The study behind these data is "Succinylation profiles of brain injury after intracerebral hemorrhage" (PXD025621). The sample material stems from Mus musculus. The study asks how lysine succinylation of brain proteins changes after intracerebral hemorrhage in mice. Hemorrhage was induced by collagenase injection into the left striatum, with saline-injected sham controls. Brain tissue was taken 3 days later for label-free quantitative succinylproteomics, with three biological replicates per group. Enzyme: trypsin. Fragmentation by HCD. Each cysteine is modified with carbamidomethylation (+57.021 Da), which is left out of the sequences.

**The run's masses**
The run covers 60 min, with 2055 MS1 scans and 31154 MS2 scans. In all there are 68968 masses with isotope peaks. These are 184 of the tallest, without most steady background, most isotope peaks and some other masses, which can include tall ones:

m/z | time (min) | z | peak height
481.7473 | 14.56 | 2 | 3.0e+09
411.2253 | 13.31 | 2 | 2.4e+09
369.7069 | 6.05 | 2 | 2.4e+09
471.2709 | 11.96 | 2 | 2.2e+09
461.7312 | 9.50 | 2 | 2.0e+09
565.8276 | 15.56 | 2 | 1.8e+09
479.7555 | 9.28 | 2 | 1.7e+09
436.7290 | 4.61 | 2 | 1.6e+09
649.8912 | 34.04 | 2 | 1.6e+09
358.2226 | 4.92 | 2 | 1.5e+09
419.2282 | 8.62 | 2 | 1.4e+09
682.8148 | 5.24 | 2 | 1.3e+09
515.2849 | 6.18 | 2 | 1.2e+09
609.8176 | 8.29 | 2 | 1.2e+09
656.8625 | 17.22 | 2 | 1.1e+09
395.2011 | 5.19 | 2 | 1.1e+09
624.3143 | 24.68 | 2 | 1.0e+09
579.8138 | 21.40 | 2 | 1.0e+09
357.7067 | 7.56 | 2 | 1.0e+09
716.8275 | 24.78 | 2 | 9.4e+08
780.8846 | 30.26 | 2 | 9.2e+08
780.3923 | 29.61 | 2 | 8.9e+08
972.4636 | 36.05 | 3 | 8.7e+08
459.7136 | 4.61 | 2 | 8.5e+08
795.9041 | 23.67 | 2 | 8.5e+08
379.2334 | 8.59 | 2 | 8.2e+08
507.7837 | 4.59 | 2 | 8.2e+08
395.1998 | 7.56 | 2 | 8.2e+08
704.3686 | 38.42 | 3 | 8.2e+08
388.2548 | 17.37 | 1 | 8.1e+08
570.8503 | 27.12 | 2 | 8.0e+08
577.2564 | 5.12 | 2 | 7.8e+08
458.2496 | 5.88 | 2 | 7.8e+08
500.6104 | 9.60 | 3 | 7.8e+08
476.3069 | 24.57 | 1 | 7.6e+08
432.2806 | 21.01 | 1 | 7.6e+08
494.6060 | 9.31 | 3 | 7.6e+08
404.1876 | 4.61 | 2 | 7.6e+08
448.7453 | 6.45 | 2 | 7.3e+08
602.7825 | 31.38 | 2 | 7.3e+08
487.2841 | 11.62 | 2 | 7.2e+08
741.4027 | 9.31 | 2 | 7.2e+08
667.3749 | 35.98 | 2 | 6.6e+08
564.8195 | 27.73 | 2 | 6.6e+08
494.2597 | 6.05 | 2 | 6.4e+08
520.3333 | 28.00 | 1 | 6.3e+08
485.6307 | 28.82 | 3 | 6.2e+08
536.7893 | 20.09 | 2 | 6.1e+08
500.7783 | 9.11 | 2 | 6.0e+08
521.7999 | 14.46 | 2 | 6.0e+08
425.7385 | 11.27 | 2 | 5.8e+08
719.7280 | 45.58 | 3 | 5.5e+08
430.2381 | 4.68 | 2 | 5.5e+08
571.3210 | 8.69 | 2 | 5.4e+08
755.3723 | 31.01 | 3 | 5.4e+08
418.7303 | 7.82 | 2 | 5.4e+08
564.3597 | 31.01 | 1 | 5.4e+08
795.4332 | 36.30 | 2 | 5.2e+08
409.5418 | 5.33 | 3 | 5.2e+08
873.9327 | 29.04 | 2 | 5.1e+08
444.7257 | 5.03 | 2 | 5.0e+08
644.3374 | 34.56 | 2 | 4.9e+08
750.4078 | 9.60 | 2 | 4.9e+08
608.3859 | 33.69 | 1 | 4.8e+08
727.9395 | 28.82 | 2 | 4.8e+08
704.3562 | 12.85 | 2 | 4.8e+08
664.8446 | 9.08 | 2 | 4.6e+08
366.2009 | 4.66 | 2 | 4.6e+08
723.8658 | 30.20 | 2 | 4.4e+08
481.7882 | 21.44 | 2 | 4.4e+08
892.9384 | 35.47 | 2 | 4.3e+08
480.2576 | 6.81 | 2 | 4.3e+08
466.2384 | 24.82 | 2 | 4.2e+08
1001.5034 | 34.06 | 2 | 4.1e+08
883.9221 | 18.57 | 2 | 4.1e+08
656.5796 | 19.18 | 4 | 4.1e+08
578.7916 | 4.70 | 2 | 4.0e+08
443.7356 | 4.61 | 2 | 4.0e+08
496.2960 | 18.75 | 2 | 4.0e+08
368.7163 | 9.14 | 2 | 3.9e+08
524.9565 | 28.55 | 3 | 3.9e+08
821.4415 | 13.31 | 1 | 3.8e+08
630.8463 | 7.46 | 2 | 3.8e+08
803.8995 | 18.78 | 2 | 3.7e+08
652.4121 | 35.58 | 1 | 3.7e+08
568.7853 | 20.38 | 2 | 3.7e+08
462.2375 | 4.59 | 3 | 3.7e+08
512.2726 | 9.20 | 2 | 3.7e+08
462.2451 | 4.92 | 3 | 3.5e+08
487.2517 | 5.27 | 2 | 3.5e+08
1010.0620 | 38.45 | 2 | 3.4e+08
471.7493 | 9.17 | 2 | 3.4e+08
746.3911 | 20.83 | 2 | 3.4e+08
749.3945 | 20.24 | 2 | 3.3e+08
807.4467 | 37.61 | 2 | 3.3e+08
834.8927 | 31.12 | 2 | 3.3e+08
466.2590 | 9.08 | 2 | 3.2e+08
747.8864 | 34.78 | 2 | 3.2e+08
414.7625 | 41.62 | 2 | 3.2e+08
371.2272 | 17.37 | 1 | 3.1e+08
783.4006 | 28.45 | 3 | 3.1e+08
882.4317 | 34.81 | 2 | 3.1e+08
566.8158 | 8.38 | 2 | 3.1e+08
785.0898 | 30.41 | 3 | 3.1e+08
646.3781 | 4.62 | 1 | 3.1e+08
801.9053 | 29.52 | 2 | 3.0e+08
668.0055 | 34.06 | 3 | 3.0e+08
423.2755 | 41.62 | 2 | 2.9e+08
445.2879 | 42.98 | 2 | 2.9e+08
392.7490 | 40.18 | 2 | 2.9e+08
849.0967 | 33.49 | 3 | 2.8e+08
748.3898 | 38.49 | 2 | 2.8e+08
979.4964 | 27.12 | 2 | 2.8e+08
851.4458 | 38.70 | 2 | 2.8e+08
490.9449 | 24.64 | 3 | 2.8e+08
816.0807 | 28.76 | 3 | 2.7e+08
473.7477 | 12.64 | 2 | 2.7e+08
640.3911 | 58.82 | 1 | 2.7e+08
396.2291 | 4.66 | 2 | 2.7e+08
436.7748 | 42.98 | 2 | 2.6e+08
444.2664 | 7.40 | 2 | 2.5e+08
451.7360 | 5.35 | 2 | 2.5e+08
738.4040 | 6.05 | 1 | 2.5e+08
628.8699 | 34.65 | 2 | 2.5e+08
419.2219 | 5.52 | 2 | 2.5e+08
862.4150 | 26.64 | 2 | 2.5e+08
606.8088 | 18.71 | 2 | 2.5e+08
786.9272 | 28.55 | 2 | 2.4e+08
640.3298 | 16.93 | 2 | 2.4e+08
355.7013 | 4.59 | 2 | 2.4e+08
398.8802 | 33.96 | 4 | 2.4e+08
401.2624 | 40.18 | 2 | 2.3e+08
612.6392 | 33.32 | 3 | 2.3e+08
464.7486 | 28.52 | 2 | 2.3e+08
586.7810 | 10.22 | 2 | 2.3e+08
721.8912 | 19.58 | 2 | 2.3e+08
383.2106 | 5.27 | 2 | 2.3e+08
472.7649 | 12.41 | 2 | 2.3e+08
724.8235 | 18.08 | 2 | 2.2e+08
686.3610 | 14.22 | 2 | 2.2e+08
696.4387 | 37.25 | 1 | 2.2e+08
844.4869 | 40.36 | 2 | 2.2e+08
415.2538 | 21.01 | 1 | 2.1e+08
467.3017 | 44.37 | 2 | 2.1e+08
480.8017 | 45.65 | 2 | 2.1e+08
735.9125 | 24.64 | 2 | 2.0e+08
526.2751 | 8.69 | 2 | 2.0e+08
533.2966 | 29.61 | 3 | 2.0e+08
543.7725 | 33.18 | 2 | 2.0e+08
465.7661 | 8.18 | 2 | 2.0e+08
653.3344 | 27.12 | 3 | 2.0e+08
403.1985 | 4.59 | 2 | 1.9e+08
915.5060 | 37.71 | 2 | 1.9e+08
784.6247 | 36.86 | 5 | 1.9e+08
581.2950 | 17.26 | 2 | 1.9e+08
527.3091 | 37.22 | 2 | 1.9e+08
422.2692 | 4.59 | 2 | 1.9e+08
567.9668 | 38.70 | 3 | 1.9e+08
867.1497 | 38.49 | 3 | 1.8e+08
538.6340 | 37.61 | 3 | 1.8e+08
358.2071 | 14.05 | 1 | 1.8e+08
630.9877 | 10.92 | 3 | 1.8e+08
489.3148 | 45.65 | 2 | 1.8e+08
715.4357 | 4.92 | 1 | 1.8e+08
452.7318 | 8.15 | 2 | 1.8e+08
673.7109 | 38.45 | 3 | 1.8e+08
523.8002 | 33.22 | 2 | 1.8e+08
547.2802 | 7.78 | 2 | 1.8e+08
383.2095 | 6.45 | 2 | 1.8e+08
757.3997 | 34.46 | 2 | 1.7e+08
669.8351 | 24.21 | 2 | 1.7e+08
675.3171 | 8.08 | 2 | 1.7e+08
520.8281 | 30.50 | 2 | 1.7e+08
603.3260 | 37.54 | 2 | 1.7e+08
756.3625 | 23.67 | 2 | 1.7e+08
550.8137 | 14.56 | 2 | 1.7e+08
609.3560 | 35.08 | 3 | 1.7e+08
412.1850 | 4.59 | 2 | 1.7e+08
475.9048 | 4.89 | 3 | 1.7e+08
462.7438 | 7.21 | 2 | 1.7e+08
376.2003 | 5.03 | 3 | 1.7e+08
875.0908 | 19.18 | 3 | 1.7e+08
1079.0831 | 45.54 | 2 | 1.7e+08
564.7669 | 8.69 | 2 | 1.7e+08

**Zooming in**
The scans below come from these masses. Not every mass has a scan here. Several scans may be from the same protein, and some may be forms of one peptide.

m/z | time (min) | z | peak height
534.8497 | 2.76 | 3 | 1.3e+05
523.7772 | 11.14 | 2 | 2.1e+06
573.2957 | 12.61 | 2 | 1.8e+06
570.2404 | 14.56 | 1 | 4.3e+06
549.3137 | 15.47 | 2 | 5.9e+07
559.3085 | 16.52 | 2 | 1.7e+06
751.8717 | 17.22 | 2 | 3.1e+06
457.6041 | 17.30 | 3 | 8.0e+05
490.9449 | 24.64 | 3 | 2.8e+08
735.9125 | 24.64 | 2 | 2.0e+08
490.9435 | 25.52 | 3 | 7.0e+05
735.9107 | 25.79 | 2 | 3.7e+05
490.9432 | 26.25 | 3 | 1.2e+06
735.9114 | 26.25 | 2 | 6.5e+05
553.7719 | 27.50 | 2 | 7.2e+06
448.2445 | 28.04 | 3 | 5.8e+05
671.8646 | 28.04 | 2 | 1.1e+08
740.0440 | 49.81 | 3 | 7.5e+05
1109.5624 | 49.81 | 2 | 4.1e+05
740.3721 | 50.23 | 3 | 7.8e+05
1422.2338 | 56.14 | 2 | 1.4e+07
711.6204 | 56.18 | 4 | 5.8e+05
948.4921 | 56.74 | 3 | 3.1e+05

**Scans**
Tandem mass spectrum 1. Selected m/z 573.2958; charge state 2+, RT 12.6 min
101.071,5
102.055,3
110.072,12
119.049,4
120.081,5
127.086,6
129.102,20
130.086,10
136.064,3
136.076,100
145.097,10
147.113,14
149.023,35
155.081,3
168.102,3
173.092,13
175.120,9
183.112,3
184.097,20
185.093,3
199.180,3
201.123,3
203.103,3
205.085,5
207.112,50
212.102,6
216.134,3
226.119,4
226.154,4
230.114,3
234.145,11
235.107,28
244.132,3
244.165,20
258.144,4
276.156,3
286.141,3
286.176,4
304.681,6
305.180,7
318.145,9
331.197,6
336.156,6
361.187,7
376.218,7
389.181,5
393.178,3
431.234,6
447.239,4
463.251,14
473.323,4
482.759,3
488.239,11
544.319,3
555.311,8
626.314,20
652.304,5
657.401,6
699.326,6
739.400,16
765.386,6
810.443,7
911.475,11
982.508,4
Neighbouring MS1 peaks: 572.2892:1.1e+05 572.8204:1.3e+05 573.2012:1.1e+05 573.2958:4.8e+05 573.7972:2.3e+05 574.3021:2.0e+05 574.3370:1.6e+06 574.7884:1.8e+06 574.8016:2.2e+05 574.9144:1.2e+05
Likeliest peptide: YATALYSAASK (confident)
Protein: ATP synthase peripheral stalk subunit OSCP, mitochondrial (Atp5po, Q9DB20)
Annotated peaks: Y immonium = 136.076, a2 = 207.112, b2 = 235.107, y6 = 626.314, y1-H2O = 129.102, y7 = 739.400, y5 = 463.251, y1 = 147.113, internal AT = 173.092, y9 = 911.475, y2 = 234.145, internal AT-CO = 145.097, y1-NH3 = 130.086, b3-H2O = 318.145, y3 = 305.180, y4 = 376.218, y8 = 810.443, b3 = 336.156, internal SAA-H2O = 212.102, b4-H2O = 389.181, y9-H2O++ = 447.239, internal TAL = 286.176, y10 = 982.508, y2-H2O = 216.134, y10-H2O++ = 482.759, internal SAA = 230.114, internal AT-H2O = 155.081, internal YSAA = 393.178

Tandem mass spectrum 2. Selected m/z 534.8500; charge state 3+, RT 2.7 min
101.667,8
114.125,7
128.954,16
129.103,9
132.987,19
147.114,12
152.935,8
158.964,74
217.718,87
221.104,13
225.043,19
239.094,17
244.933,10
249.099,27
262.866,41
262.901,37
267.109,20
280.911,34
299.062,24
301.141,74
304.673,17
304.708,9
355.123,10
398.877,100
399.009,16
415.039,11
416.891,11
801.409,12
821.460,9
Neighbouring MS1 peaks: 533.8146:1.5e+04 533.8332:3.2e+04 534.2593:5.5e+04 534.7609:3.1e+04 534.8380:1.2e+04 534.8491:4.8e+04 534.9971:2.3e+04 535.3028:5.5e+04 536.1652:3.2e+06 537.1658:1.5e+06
Likeliest peptide: unidentified

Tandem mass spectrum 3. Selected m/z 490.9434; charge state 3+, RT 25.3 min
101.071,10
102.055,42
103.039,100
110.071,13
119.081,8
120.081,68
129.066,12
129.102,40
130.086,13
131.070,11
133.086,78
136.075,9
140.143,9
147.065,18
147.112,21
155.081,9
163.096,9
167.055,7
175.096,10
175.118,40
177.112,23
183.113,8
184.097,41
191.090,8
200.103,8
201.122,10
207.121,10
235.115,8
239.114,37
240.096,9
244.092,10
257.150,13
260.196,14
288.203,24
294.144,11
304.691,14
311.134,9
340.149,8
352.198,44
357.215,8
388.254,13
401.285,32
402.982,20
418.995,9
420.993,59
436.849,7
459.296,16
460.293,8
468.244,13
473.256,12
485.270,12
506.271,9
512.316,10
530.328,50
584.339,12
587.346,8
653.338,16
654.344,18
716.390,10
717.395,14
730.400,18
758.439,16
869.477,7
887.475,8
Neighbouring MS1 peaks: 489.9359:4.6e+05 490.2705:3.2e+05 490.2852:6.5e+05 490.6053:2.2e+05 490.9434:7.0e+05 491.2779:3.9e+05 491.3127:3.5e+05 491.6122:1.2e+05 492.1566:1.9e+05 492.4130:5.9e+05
Likeliest peptide: KLDQVEK(succ)ELLR (confident)
Protein: ATP synthase peripheral stalk subunit OSCP, mitochondrial (Atp5po, Q9DB20)
Annotated peaks: y4 = 530.328, E immonium = 102.055, y1 = 175.118, y3 = 401.285, y2 = 288.203, y5 = 758.439, b4-NH3 = 468.244, b4 = 485.270, b5 = 584.339, Q immonium = 101.071, y4-H2O = 512.316, y6 = 887.475, b3 = 357.215, y6-H2O = 869.477
Further peaks fit a co-eluting peptide: THLPGFVEQAGALK (3+), giving y1 = 147.112, b2 = 239.114, y2 = 260.196, b3 = 352.198, y4 = 388.254, b5 = 506.271, y6 = 587.346, b6 = 653.338, y7 = 716.390

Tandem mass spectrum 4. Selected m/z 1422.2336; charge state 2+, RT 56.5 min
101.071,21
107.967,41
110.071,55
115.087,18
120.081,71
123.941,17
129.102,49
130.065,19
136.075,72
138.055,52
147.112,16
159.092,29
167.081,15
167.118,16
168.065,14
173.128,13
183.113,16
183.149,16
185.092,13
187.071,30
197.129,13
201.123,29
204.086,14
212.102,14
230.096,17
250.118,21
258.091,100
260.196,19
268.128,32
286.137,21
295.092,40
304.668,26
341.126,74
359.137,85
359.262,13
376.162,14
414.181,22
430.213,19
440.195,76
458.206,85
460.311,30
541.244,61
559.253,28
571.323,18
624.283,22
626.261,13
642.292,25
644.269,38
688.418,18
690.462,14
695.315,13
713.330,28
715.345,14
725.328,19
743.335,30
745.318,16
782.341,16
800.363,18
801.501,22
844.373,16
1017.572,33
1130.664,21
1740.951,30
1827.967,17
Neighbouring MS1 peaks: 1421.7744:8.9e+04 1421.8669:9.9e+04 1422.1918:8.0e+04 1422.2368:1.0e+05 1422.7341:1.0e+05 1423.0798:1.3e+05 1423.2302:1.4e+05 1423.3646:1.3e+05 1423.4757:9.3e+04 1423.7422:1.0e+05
Likeliest peptide: GEVPCTVTTASPLDDAVLSELK(succ)TVLK (confident)
Protein: ATP synthase peripheral stalk subunit OSCP, mitochondrial (Atp5po, Q9DB20)
Annotated peaks: internal VPCT = 458.206, internal PCT = 359.137, internal PCT-H2O = 341.126, y1-H2O = 129.102, b6 = 644.269, y8 = 1017.572, b3-H2O = 268.128, y15 = 1740.951, y4 = 460.311, b2 = 187.071, b7 = 743.335, internal PCTVT = 559.253, y6 = 801.501, b3 = 286.137, y9 = 1130.664, y2 = 260.196, b7-H2O = 725.328, y5 = 688.418, y16 = 1827.967, y1 = 147.112, b8 = 844.373, b6-H2O = 626.261, y3 = 359.262

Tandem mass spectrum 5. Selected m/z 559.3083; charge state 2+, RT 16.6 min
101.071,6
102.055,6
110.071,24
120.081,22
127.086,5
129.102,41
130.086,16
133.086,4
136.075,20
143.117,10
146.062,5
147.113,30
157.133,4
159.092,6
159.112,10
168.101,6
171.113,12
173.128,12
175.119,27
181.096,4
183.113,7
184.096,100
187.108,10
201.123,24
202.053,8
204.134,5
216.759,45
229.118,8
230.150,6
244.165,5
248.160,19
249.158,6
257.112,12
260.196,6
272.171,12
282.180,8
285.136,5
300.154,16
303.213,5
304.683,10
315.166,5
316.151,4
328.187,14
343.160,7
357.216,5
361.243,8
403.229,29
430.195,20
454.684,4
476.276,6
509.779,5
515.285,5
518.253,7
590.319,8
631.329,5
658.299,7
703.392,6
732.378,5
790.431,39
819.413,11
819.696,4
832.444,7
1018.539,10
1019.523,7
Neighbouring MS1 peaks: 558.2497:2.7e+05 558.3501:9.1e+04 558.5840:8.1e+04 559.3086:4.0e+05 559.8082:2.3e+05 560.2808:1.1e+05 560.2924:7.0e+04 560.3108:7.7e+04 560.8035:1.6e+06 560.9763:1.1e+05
Likeliest peptide: VK(succ)SLNDITK (confident)
Protein: ATP synthase peripheral stalk subunit OSCP, mitochondrial (Atp5po, Q9DB20)
Annotated peaks: y1-H2O = 129.102, y7 = 790.431, y1 = 147.113, internal SLND = 430.195, y2 = 248.160, y1-NH3 = 130.086, b2 = 328.187, y8 = 1018.539, y3 = 361.243, y5 = 590.319, internal LND = 343.160, y6 = 703.392, y2-H2O = 230.150, y4 = 476.276, internal SLN = 315.166, y8++ = 509.779

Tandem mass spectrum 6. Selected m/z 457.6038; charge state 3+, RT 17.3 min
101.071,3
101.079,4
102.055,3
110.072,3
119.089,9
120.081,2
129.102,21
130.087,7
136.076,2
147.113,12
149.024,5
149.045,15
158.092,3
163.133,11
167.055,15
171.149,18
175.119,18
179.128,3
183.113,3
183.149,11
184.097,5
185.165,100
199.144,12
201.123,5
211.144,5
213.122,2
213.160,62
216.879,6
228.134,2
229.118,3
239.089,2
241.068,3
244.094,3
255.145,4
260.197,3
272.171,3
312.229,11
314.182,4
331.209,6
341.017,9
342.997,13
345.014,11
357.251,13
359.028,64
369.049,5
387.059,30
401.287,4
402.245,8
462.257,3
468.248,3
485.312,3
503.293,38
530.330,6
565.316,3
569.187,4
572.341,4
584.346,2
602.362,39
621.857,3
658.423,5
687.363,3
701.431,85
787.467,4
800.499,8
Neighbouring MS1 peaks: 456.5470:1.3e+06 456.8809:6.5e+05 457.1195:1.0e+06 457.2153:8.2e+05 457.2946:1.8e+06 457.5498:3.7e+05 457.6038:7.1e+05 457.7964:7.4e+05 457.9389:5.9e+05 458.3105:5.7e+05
Relative to scan 3, this peptide measures about 100.02 Da lighter. The peaks in common include scan 3's b5, y1, y3 and y4. Shifted by that mass: that scan's y5 to 658.423, y6 to 787.467.
Likeliest peptide: KLDQVEKELLR (fairly confident)
Protein: ATP synthase peripheral stalk subunit OSCP, mitochondrial (Atp5po, Q9DB20)
Annotated peaks: y1 = 175.119, y4 = 530.330, y5 = 658.423, y6 = 787.467, y3 = 401.287, y10++ = 621.857, y1-NH3 = 158.092, b4-NH3 = 468.248, E immonium = 102.055, y9++ = 565.316, Q immonium = 101.071, b5 = 584.346

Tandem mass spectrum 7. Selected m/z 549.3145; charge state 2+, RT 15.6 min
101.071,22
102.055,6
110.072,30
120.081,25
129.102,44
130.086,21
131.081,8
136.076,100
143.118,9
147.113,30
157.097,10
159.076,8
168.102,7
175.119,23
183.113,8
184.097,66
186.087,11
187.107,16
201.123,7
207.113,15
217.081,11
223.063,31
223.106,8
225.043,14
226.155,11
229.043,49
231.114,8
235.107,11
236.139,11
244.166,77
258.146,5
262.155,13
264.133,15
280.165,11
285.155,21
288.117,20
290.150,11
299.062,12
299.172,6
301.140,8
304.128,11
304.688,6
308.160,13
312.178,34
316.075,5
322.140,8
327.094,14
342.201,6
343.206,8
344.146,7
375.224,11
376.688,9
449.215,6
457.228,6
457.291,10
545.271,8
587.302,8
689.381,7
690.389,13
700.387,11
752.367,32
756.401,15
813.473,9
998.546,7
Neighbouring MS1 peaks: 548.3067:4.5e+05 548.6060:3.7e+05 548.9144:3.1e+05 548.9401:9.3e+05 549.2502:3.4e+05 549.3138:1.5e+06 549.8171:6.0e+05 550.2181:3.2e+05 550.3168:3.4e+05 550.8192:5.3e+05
Likeliest peptide: VGQLLK(succ)DPK (confident)
Protein: ATP synthase peripheral stalk subunit OSCP, mitochondrial (Atp5po, Q9DB20)
Annotated peaks: y2 = 244.166, a2 = 129.102, y1 = 147.113, Q immonium = 101.071, b3 = 285.155, y1-NH3 = 130.086, y5 = 700.387, y2-H2O = 226.155, b2 = 157.097, y6 = 813.473, y4 = 587.302, y8 = 998.546, internal GQL = 299.172, internal LK(succ)D = 457.228

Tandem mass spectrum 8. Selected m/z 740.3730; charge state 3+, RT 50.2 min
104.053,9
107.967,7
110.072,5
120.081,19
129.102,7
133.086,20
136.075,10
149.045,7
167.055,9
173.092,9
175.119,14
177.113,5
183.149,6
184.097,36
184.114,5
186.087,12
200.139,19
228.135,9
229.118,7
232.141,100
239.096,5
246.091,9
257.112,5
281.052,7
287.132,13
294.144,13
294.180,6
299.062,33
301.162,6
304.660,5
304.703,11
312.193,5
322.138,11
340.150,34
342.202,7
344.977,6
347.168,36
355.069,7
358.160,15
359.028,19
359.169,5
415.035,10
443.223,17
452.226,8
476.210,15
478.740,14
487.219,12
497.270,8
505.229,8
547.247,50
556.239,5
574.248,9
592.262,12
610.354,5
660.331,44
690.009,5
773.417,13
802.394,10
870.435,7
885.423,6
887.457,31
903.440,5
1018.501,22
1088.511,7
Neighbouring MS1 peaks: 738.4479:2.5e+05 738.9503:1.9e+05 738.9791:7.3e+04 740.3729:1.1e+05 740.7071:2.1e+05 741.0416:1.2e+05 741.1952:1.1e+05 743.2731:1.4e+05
Likeliest peptide: EK(succ)FSPLTANLMNLLAEN(deam)GR (tentative)
Protein: ATP synthase peripheral stalk subunit OSCP, mitochondrial (Atp5po, Q9DB20), if the peptide is right
Annotated peaks: y2 = 232.141, y5 = 547.247, y6 = 660.331, y3 = 347.168, b2-H2O = 340.150, y8 = 887.457, y9 = 1018.501, internal NL-CO = 200.139, F immonium = 120.081, b7-H2O++ = 443.223, y4 = 476.210, b2 = 358.160, b8-H2O++ = 478.740, y1 = 175.119, y7 = 773.417, internal AN = 186.087, b3-H2O = 487.219, b4 = 592.262, b6 = 802.394, M immonium = 104.053, internal MN = 246.091, b4-H2O = 574.248, internal NL = 228.135, internal TA = 173.092, b7++ = 452.226, b3 = 505.229, internal PLTAN = 497.270, y8-NH3 = 870.435, internal PLT-H2O = 294.180, internal PLT = 312.193, internal PLTANL = 610.354, b7 = 903.440

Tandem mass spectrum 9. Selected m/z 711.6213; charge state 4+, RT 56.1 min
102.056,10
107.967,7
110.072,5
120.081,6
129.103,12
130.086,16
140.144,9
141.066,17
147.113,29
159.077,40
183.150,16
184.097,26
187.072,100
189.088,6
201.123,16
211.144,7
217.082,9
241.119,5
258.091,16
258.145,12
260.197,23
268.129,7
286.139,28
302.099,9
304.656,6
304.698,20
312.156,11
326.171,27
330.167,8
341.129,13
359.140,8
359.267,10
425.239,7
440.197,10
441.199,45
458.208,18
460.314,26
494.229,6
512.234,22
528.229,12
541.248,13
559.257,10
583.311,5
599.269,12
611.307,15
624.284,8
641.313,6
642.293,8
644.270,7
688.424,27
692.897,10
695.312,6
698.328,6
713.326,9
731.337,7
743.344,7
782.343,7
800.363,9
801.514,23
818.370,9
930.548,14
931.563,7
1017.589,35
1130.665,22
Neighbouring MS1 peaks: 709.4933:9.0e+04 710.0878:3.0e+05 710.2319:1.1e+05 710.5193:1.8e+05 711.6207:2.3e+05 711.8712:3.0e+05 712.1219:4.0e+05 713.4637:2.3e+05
The same neutral mass as scan 4, in a different charge state and at about the same time. The peaks in common include that scan's y1, y2, y3, y4, y5, y6, y8 and y9.
Likeliest peptide: GEVPCTVTTASPLDDAVLSELK(succ)TVLK (confident)
Protein: ATP synthase peripheral stalk subunit OSCP, mitochondrial (Atp5po, Q9DB20)
Annotated peaks: b2 = 187.072, internal PLDD = 441.199, a2 = 159.077, y8 = 1017.589, y1 = 147.113, b3 = 286.139, internal EVP = 326.171, y5 = 688.424, y4 = 460.314, y2 = 260.197, y6 = 801.514, internal PLDDA = 512.234, y9 = 1130.665, internal VPCT = 458.208, internal TV = 201.123, y1-NH3 = 130.086, internal PL-CO = 183.150, internal PC = 258.091, internal PLDDAV = 611.307, y7 = 930.548, internal PCT-H2O = 341.129, y1-H2O = 129.103, a3 = 258.145, internal K(succ)T-H2O = 312.156, E immonium = 102.056, y3 = 359.267, internal PCTVT = 559.257, internal SE = 217.082, internal DDA = 302.099, internal K(succ)T = 330.167, internal PCT = 359.140, b3-H2O = 268.129, internal PL = 211.144, b6 = 644.270, b7 = 743.344, internal SE-CO = 189.088

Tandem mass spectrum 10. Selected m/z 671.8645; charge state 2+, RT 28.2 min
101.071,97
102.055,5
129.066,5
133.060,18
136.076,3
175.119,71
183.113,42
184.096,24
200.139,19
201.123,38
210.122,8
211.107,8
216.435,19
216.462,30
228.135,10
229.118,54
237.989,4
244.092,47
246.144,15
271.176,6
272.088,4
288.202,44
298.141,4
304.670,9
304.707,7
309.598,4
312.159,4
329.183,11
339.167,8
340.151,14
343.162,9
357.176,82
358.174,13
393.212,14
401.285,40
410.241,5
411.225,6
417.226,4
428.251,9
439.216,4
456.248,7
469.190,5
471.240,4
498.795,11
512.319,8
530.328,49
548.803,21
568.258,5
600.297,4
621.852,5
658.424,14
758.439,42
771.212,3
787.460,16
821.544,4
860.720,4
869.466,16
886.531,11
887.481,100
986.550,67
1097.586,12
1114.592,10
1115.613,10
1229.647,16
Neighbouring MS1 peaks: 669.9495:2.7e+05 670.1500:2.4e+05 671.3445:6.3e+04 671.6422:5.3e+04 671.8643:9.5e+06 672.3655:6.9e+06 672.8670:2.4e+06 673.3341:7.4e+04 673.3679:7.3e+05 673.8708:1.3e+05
Compared with scan 3, the neutral mass is about 128.09 Da lighter. The peaks in common include that scan's y1, y2, y3, y4, y5 and y6. Shifted by that mass: scan 3's b3 to 229.118 (b2 here), b4 to 357.176 (b3 here), b5 to 456.248 (b4 here).
Likeliest peptide: LDQVEK(succ)ELLR (confident)
Protein: ATP synthase peripheral stalk subunit OSCP, mitochondrial (Atp5po, Q9DB20)
Annotated peaks: y6 = 887.481, Q immonium = 101.071, b3 = 357.176, y1 = 175.119, y7 = 986.550, b2 = 229.118, y4 = 530.328, internal DQ = 244.092, y2 = 288.202, y5 = 758.439, y3 = 401.285, a2 = 201.123, y8-H2O++ = 548.803, internal QV-CO = 200.139, y6-H2O = 869.466, b3-NH3 = 340.151, y8-NH3 = 1097.586, a3 = 329.183, internal QV = 228.135, internal DQV = 343.162, a4 = 428.251, b3-H2O = 339.167, y4-H2O = 512.319, b2-H2O = 211.107, b4 = 456.248, y2-NH3 = 271.176, b5-NH3 = 568.258, E immonium = 102.055, b4-NH3 = 439.216, internal K(succ)EL = 471.240

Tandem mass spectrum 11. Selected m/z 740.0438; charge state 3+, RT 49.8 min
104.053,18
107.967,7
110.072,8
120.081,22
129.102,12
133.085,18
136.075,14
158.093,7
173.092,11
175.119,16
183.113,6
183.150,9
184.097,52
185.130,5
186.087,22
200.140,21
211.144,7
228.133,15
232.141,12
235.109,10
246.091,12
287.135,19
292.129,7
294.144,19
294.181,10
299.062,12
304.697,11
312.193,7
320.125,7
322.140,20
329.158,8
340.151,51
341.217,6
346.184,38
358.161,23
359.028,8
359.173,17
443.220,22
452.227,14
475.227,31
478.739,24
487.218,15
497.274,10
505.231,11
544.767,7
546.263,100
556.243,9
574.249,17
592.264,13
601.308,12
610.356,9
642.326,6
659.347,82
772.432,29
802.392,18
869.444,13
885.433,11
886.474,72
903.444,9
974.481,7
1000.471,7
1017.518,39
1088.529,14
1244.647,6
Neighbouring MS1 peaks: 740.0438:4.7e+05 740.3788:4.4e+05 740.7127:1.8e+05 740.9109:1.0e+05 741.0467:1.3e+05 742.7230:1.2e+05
Likeliest peptide: EK(succ)FSPLTANLMNLLAENGR (confident)
Protein: ATP synthase peripheral stalk subunit OSCP, mitochondrial (Atp5po, Q9DB20)
Annotated peaks: y5 = 546.263, y6 = 659.347, y8 = 886.474, b2-H2O = 340.151, y9 = 1017.518, y3 = 346.184, y4 = 475.227, y7 = 772.432, b8-H2O++ = 478.739, b2 = 358.161, b7-H2O++ = 443.220, F immonium = 120.081, internal AN = 186.087, internal NL-CO = 200.140, internal TAN = 287.135, M immonium = 104.053, b6 = 802.392, b4-H2O = 574.249, internal NLM = 359.173, y1 = 175.119, internal NL = 228.133, b3-H2O = 487.218, b7++ = 452.227, b9 = 1088.529, y8-NH3 = 869.444, b4 = 592.264, y2 = 232.141, internal MN = 246.091, b10++ = 601.308, b3 = 505.231, b7-H2O = 885.433, internal TA = 173.092, internal PLTAN = 497.274, internal FS = 235.109, internal PLT-H2O = 294.181, internal PL-CO = 183.150, internal PLTANL = 610.356, b7 = 903.444, y3-NH3 = 329.158, b9++ = 544.767, internal PLT = 312.193, b8 = 974.481, internal PL = 211.144, y1-NH3 = 158.093, internal NLL = 341.217, y6-NH3 = 642.326, y11 = 1244.647, internal LA = 185.130

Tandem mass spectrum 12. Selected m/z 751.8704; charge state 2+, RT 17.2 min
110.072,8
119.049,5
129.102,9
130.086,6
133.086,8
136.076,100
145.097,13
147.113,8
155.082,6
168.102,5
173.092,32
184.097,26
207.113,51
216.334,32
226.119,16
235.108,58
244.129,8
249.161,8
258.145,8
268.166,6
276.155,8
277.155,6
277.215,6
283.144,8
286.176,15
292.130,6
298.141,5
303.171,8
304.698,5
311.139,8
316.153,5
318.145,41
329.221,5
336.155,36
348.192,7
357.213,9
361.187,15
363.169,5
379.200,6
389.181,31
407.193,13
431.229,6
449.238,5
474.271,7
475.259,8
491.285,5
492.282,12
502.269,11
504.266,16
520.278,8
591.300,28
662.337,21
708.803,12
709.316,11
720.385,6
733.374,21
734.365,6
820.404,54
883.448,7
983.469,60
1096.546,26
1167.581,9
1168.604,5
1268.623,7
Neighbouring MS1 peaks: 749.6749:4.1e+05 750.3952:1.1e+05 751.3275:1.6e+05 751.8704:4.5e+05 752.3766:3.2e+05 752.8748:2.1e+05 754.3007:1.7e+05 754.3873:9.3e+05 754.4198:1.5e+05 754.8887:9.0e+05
Against scan 1, this peptide measures about 357.15 Da heavier. The peaks in common include that scan's b2, b3 and y1. Shifted by that mass: that scan's y2 to 591.300 (y4 here), y3 to 662.337 (y5 here), y4 to 733.374 (y6 here), y5 to 820.404 (y7 here), y6 to 983.469 (y8 here).
Likeliest peptide: YATALYSAASK(succ)EK (confident)
Protein: ATP synthase peripheral stalk subunit OSCP, mitochondrial (Atp5po, Q9DB20)
Annotated peaks: Y immonium = 136.076, y8 = 983.469, b2 = 235.108, y7 = 820.404, a2 = 207.113, b3-H2O = 318.145, b3 = 336.155, internal AT = 173.092, b4-H2O = 389.181, y4 = 591.300, y9 = 1096.546, y5 = 662.337, y6 = 733.374, internal ATA-H2O = 226.119, y3 = 504.266, internal TAL = 286.176, b4 = 407.193, internal AT-CO = 145.097, a5 = 492.282, b5-H2O = 502.269, internal ATAL = 357.213, y10 = 1167.581, y1-H2O = 129.102, y1 = 147.113, y2 = 276.155, internal ATA = 244.129, internal LY-CO = 249.161, y2-H2O = 258.145, b5 = 520.278, internal ALY = 348.192, internal TAL-H2O = 268.166, internal LY = 277.155, internal AT-H2O = 155.082, y1-NH3 = 130.086, a4 = 379.200, internal SK(succ) = 316.153, internal SK(succ)-H2O = 298.141, internal TALY = 449.238

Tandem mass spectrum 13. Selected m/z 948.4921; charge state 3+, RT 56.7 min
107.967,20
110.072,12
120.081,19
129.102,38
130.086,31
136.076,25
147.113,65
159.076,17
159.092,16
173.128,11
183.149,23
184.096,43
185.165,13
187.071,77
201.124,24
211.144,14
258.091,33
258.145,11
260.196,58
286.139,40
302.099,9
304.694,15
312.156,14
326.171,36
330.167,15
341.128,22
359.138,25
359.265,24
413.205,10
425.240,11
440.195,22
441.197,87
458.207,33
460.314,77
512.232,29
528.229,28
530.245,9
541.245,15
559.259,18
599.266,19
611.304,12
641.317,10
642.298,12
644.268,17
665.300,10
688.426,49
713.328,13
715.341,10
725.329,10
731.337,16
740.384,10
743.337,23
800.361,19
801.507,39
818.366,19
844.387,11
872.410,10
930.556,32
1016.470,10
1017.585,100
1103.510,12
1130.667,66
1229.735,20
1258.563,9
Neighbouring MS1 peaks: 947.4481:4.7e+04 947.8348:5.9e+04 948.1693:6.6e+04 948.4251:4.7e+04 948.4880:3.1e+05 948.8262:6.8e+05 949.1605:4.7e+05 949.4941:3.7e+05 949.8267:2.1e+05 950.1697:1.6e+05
The same neutral mass as scan 9, at another charge. The peaks in common include that scan's y2, y3, y4, y5, y6, y7, y8 and y9.
Likeliest peptide: GEVPCTVTTASPLDDAVLSELK(succ)TVLK (confident)
Protein: ATP synthase peripheral stalk subunit OSCP, mitochondrial (Atp5po, Q9DB20)
Annotated peaks: y8 = 1017.585, internal PLDD = 441.197, b2 = 187.071, y4 = 460.314, y9 = 1130.667, y1 = 147.113, y2 = 260.196, y5 = 688.426, b3 = 286.139, y6 = 801.507, y1-H2O = 129.102, internal EVP = 326.171, internal VPCT = 458.207, internal PC = 258.091, y7 = 930.556, y1-NH3 = 130.086, internal PLDDA = 512.232, internal PCT = 359.138, internal TV = 201.124, y3 = 359.265, internal PL-CO = 183.149, b7 = 743.337, internal PCT-H2O = 341.128, y10 = 1229.735, b6 = 644.268, a2 = 159.076, internal K(succ)T = 330.167, internal K(succ)T-H2O = 312.156, internal PL = 211.144, b11 = 1103.510, internal PLDDAV = 611.304, internal TV-CO = 173.128, b8 = 844.387, a3 = 258.145, a7 = 715.341, b7-H2O = 725.329, internal SPLD = 413.205, b10 = 1016.470, internal DDA = 302.099

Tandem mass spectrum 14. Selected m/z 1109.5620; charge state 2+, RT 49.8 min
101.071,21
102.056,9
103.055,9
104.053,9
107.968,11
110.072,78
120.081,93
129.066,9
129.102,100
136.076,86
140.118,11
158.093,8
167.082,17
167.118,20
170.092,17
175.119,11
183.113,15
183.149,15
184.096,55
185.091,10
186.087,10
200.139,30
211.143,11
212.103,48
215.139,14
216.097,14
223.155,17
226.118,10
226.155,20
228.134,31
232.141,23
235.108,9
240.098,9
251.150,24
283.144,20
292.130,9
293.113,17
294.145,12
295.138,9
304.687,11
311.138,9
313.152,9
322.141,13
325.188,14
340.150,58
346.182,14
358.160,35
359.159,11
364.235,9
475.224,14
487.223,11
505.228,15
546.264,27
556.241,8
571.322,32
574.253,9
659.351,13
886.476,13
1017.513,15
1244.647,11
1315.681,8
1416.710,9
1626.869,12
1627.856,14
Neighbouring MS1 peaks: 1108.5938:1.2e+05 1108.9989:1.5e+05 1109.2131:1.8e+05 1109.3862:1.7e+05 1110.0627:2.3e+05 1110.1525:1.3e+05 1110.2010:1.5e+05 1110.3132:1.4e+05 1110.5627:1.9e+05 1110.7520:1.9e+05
Same neutral mass as scan 11, at another charge and at about the same time. The peaks in common include that scan's y2, y3, y4, y5, y6, y8, y9 and y11.
Likeliest peptide: EK(succ)FSPLTANLMNLLAENGR (confident)
Protein: ATP synthase peripheral stalk subunit OSCP, mitochondrial (Atp5po, Q9DB20)
Annotated peaks: F immonium = 120.081, b2-H2O = 340.150, b2 = 358.160, y5 = 546.264, y2 = 232.141, b3 = 505.228, y9 = 1017.513, y3 = 346.182, y4 = 475.224, y6 = 659.351, y8 = 886.476, y15 = 1626.869, y1 = 175.119, y11 = 1244.647, b3-H2O = 487.223, b4-H2O = 574.253, a1 = 102.056, M immonium = 104.053, y13 = 1416.710, y1-NH3 = 158.093, y12 = 1315.681

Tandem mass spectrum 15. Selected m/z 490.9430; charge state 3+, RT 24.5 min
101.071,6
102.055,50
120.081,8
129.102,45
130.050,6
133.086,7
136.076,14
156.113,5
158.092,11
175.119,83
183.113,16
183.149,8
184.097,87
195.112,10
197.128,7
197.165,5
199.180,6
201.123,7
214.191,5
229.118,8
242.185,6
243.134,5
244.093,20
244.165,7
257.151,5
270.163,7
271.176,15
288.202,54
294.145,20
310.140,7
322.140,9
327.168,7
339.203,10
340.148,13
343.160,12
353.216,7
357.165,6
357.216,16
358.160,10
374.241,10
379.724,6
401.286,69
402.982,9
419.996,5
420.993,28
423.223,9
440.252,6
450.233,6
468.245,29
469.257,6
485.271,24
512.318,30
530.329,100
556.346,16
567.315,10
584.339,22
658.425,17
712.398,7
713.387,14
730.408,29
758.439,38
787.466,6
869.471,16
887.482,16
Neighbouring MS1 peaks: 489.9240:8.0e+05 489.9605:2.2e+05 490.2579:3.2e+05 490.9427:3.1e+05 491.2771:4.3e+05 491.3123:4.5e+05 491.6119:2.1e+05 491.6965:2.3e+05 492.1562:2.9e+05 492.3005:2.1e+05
The same precursor as scan 3. The peaks in common include scan 3's b4, b5, y1, y2, y3, y4, y5 and y6.
Likeliest peptide: KLDQVEK(succ)ELLR (confident)
Protein: ATP synthase peripheral stalk subunit OSCP, mitochondrial (Atp5po, Q9DB20)
Annotated peaks: y4 = 530.329, y1 = 175.119, y3 = 401.286, y2 = 288.202, E immonium = 102.055, y5 = 758.439, y4-H2O = 512.318, b4-NH3 = 468.245, b4 = 485.271, b5 = 584.339, internal DQ = 244.093, a5 = 556.346, y6-H2O = 869.471, y6 = 887.482, b3 = 357.216, y2-NH3 = 271.176, b6 = 713.387, internal EK(succ)-H2O = 340.148, internal DQV = 343.160, y1-NH3 = 158.092, b3-H2O = 339.203, b5-NH3 = 567.315, internal EK(succ) = 358.160, internal LD = 229.118, internal LD-CO = 201.123, b2 = 242.185, Q immonium = 101.071, y5++ = 379.724, internal EL = 243.134, a2 = 214.191

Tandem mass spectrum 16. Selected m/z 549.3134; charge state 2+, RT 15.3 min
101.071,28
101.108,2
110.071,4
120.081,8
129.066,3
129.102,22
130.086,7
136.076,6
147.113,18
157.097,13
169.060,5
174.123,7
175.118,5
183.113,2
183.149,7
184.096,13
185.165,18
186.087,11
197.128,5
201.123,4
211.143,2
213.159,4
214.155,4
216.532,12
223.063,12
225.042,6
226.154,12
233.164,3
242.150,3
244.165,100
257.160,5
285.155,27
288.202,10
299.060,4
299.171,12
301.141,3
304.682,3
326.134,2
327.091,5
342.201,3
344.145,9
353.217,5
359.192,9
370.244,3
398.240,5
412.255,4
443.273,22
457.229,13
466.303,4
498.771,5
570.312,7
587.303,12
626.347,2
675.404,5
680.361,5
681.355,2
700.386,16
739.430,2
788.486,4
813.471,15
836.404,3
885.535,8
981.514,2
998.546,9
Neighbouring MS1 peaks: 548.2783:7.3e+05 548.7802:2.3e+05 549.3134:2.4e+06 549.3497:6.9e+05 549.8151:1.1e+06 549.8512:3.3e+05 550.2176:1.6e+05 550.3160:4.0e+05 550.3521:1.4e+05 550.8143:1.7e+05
The same precursor as scan 7 and at about the same time. Recurring here: that scan's b2, b3, y1, y2, y4, y5, y6 and y8.
Likeliest peptide: VGQLLK(succ)DPK (confident)
Protein: ATP synthase peripheral stalk subunit OSCP, mitochondrial (Atp5po, Q9DB20)
Annotated peaks: y2 = 244.165, Q immonium = 101.071, b3 = 285.155, a2 = 129.102, y1 = 147.113, y5 = 700.386, y6 = 813.471, b2 = 157.097, internal LK(succ)D = 457.229, y2-H2O = 226.154, internal GQL = 299.171, y4 = 587.303, internal GQ = 186.087, y8 = 998.546, y3 = 359.192, internal K(succ)D = 344.145, internal LLK(succ)D = 570.312, y1-NH3 = 130.086, a3 = 257.160, b4 = 398.240, internal GQLL = 412.255, internal QL-CO = 214.155, a4 = 370.244, internal QL = 242.150, internal LK(succ) = 342.201, b6 = 739.430, K immonium = 101.108

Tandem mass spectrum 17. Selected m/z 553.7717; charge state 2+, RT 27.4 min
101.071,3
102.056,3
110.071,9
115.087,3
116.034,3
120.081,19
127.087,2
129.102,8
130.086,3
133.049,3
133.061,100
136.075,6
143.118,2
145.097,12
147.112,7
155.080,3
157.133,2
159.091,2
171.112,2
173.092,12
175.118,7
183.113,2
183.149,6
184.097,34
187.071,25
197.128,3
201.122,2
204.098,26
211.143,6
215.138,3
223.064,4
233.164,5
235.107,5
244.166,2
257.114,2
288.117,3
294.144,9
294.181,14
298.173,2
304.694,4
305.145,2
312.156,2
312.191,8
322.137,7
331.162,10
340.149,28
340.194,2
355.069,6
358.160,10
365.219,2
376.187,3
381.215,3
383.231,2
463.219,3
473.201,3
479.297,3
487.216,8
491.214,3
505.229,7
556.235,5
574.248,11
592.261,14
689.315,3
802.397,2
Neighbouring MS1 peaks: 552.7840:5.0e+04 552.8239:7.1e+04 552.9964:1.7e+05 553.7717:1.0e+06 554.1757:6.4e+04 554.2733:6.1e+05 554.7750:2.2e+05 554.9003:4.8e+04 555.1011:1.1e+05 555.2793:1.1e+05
Compared with scan 14, this peptide measures about 1111.58 Da lighter. The peaks in common include scan 14's b2 and b3. Moved by the same mass: that scan's y12 to 204.098 (y2 here).
Likeliest peptide: EK(succ)FSPLTAN (fairly confident)
Protein: ATP synthase peripheral stalk subunit OSCP, mitochondrial (Atp5po, Q9DB20)
Annotated peaks: y1 = 133.061, b2-H2O = 340.149, y2 = 204.098, y2-NH3 = 187.071, F immonium = 120.081, internal PLT-H2O = 294.181, b4 = 592.261, internal TA = 173.092, internal TA-CO = 145.097, b4-H2O = 574.248, b2 = 358.160, internal PLT = 312.191, b3-H2O = 487.216, b3 = 505.229, internal PL-CO = 183.149, internal PL = 211.143, internal FS = 235.107, internal LT = 215.138, y1-NH3 = 116.034, y3-NH3 = 288.117, a1 = 102.056, b5 = 689.315, internal LT-H2O = 197.128, internal K(succ)FS = 463.219, internal K(succ)F = 376.187, internal TA-H2O = 155.080, y3 = 305.145, internal PLTA = 383.231, b6 = 802.397

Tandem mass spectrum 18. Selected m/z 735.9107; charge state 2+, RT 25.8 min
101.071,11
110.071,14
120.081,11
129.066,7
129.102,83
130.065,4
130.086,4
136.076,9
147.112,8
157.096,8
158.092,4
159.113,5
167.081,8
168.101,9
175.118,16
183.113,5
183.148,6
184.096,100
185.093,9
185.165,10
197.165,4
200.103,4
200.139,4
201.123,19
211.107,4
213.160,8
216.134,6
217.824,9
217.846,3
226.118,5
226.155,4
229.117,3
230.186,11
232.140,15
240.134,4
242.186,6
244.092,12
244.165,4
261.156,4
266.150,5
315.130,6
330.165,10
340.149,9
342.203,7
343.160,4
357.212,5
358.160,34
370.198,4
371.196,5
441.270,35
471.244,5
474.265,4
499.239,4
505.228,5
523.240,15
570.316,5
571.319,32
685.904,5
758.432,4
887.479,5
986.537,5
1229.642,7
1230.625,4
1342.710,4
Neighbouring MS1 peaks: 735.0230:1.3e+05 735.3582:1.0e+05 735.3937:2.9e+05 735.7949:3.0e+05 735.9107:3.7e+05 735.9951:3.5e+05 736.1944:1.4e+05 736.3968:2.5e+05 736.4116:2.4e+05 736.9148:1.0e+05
Same neutral mass as scan 15, at another charge. Shared peaks include that scan's b2, b3, y1, y5 and y6.
Likeliest peptide: KLDQVEK(succ)ELLR (fairly confident)
Protein: ATP synthase peripheral stalk subunit OSCP, mitochondrial (Atp5po, Q9DB20)
Annotated peaks: y1 = 175.118, Q immonium = 101.071, y9 = 1229.642, b2 = 242.186, b7++ = 471.244, y6 = 887.479, y7 = 986.537, b3 = 357.212, y1-NH3 = 158.092, y5 = 758.432, y10 = 1342.710

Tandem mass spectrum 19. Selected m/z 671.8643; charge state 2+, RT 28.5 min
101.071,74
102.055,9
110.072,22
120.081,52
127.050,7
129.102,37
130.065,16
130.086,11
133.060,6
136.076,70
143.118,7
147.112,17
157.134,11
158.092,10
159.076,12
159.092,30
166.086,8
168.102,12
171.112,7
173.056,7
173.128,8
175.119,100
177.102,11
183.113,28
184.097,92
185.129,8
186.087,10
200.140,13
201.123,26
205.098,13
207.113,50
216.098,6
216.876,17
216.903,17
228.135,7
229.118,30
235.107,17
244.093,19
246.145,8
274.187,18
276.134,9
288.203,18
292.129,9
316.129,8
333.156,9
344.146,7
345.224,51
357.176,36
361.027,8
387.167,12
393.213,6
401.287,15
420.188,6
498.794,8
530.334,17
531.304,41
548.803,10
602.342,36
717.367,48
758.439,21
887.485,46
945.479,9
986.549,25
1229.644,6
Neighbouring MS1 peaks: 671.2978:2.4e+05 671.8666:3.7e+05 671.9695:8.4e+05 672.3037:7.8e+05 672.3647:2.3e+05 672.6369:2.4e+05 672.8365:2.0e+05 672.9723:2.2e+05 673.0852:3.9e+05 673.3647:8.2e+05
The same precursor as scan 10 and at about the same time. The peaks in common include scan 10's b3, y1, y2, y3, y4, y5, y6 and y7.
Likeliest peptide: LDQVEK(succ)ELLR (confident)
Protein: ATP synthase peripheral stalk subunit OSCP, mitochondrial (Atp5po, Q9DB20)
Annotated peaks: y1 = 175.119, Q immonium = 101.071, y6 = 887.485, b3 = 357.176, b2 = 229.118, a2 = 201.123, y7 = 986.549, y5 = 758.439, y2 = 288.203, y4 = 530.334, y3 = 401.287, y1-NH3 = 158.092, y8-H2O++ = 548.803, E immonium = 102.055, y9 = 1229.644

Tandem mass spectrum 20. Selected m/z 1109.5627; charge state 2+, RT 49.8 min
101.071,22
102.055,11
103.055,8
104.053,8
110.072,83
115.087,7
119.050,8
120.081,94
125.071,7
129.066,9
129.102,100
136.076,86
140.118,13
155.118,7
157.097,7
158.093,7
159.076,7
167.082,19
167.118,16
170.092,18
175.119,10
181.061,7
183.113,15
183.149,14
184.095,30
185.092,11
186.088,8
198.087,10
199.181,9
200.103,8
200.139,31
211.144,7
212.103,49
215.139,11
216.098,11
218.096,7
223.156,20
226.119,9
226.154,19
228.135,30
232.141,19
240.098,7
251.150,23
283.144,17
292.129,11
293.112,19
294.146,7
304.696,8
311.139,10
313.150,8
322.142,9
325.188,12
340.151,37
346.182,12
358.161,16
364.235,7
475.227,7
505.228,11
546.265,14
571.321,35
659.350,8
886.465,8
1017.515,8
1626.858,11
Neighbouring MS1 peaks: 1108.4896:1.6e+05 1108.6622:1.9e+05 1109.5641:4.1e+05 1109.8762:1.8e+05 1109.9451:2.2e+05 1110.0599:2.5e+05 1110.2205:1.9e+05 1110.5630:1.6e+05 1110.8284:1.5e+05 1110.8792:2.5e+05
The same neutral mass as scan 11, at another charge and at about the same time. Shared peaks include that scan's y1, y2, y3, y4, y5, y6, y8 and y9.
Likeliest peptide: EK(succ)FSPLTANLMNLLAENGR (confident)
Protein: ATP synthase peripheral stalk subunit OSCP, mitochondrial (Atp5po, Q9DB20)
Annotated peaks: F immonium = 120.081, b2-H2O = 340.151, y2 = 232.141, b2 = 358.161, y5 = 546.265, y3 = 346.182, a1 = 102.055, b3 = 505.228, y15 = 1626.858, y1 = 175.119, y6 = 659.350, M immonium = 104.053, y8 = 886.465, y9 = 1017.515, y1-NH3 = 158.093, y4 = 475.227

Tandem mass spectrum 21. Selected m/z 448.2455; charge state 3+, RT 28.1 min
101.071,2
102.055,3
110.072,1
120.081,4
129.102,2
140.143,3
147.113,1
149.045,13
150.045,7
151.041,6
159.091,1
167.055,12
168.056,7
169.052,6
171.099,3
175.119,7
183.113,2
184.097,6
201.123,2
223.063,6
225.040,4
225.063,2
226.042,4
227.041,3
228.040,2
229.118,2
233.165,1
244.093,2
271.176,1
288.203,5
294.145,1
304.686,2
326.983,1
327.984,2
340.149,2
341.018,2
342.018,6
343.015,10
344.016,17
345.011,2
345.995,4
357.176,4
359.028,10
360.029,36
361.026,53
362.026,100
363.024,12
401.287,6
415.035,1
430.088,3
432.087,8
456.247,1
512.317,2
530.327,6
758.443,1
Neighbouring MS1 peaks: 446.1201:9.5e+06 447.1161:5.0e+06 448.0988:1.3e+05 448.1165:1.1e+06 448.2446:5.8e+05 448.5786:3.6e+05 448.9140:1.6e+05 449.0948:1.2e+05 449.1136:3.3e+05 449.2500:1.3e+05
The same neutral mass as scan 10, in a different charge state and at about the same time. Shared peaks include that scan's b2, b3, b4, y1, y2, y3, y4 and y5.
Likeliest peptide: LDQVEK(succ)ELLR (fairly confident)
Protein: ATP synthase peripheral stalk subunit OSCP, mitochondrial (Atp5po, Q9DB20)
Annotated peaks: y1 = 175.119, y3 = 401.287, y4 = 530.327, y2 = 288.203, b3 = 357.176, E immonium = 102.055, Q immonium = 101.071, b2 = 229.118, a2 = 201.123, y4-H2O = 512.317, b3-NH3 = 340.149, b4 = 456.247, y2-NH3 = 271.176, y5 = 758.443

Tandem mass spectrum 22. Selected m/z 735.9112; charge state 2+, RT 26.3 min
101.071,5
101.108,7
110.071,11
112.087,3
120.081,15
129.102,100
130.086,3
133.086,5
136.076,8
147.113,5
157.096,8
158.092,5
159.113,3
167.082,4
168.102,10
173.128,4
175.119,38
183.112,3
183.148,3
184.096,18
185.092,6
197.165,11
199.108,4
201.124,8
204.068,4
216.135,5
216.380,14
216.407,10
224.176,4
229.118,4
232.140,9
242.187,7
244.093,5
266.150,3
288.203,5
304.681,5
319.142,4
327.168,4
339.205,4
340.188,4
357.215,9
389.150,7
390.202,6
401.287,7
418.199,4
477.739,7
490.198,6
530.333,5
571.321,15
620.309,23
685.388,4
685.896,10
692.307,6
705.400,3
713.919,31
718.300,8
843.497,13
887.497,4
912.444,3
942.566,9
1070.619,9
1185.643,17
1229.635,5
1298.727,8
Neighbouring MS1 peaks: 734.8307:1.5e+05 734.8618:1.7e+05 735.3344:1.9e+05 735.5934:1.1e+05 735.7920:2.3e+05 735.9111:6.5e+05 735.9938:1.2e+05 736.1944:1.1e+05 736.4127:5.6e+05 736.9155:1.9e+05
The same neutral mass as scan 3, in a different charge state. Shared peaks include scan 3's b3, y1, y2, y3 and y4.
Likeliest peptide: KLDQVEK(succ)ELLR (confident)
Protein: ATP synthase peripheral stalk subunit OSCP, mitochondrial (Atp5po, Q9DB20)
Annotated peaks: y1 = 175.119, b3 = 357.215, b2 = 242.187, a1 = 101.108, y3 = 401.287, y1-NH3 = 158.092, y2 = 288.203, Q immonium = 101.071, y9 = 1229.635, y4 = 530.333, y6 = 887.497, b3-H2O = 339.205, b2-H2O = 224.176, b3-NH3 = 340.188, R-NH3 immonium = 112.087

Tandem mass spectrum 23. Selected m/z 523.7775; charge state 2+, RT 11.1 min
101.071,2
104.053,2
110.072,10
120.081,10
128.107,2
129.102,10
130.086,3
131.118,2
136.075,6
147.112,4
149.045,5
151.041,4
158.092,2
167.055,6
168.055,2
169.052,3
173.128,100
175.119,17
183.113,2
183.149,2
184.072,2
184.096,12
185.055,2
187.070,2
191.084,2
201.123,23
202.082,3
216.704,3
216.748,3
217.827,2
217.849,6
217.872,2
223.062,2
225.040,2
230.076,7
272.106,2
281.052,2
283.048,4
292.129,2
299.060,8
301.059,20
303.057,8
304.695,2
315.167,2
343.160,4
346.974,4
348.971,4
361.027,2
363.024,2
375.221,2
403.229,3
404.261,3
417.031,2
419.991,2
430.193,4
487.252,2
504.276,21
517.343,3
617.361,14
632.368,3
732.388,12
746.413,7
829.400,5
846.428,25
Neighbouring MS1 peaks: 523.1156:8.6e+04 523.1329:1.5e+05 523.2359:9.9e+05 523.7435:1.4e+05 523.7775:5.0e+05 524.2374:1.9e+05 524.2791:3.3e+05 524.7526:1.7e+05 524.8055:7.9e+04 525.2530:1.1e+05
Likeliest peptide: SLNDITK(succ)R (confident)
Protein: ATP synthase peripheral stalk subunit OSCP, mitochondrial (Atp5po, Q9DB20)
Annotated peaks: a2 = 173.128, y6 = 846.428, b2 = 201.123, y3 = 504.276, y1 = 175.119, y4 = 617.361, y5 = 732.388, internal ND = 230.076, y6-NH3 = 829.400, b4 = 430.193, internal LND = 343.160, y2 = 403.229, internal ND-CO = 202.082, y1-NH3 = 158.092, b3 = 315.167, y3-NH3 = 487.252, b2-H2O = 183.113

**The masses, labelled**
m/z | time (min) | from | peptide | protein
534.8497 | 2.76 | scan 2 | unknown | -
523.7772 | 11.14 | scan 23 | SLNDITK(succ)R | Atp5po
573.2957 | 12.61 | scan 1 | YATALYSAASK | Atp5po
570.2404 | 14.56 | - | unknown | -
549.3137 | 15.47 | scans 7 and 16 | VGQLLK(succ)DPK | Atp5po
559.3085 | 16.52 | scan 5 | VK(succ)SLNDITK | Atp5po
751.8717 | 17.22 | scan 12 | YATALYSAASK(succ)EK | Atp5po
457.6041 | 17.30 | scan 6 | KLDQVEKELLR | Atp5po
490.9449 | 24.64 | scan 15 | KLDQVEK(succ)ELLR | Atp5po
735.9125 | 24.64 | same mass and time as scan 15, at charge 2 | KLDQVEK(succ)ELLR | Atp5po
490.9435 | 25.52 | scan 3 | KLDQVEK(succ)ELLR | Atp5po
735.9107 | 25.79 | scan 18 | KLDQVEK(succ)ELLR | Atp5po
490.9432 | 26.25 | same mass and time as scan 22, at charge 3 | KLDQVEK(succ)ELLR | Atp5po
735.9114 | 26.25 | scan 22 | KLDQVEK(succ)ELLR | Atp5po
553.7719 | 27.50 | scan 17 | EK(succ)FSPLTAN | Atp5po
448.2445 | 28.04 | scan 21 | LDQVEK(succ)ELLR | Atp5po
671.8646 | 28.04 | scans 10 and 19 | LDQVEK(succ)ELLR | Atp5po
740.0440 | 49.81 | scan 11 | EK(succ)FSPLTANLMNLLAENGR | Atp5po
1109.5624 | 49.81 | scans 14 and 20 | EK(succ)FSPLTANLMNLLAENGR | Atp5po
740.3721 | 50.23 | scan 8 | EK(succ)FSPLTANLMNLLAEN(deam)GR (only a guess) | Atp5po, if the peptide is right
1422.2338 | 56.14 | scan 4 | GEVPCTVTTASPLDDAVLSELK(succ)TVLK | Atp5po
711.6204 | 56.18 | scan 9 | GEVPCTVTTASPLDDAVLSELK(succ)TVLK | Atp5po
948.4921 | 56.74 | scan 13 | GEVPCTVTTASPLDDAVLSELK(succ)TVLK | Atp5po

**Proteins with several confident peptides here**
- Scans 1, 3, 4, 5, 6, 7, 9, 10, 11, 12, 13, 14, 15, 16, 17, 18, 19, 20, 21, 22 and 23: 10 peptides of ATP synthase peripheral stalk subunit OSCP, mitochondrial (Atp5po, Q9DB20). These scans cover residues 41-73, 89-117 and 137-162 of its 213 residues. Scan 8 may belong here too.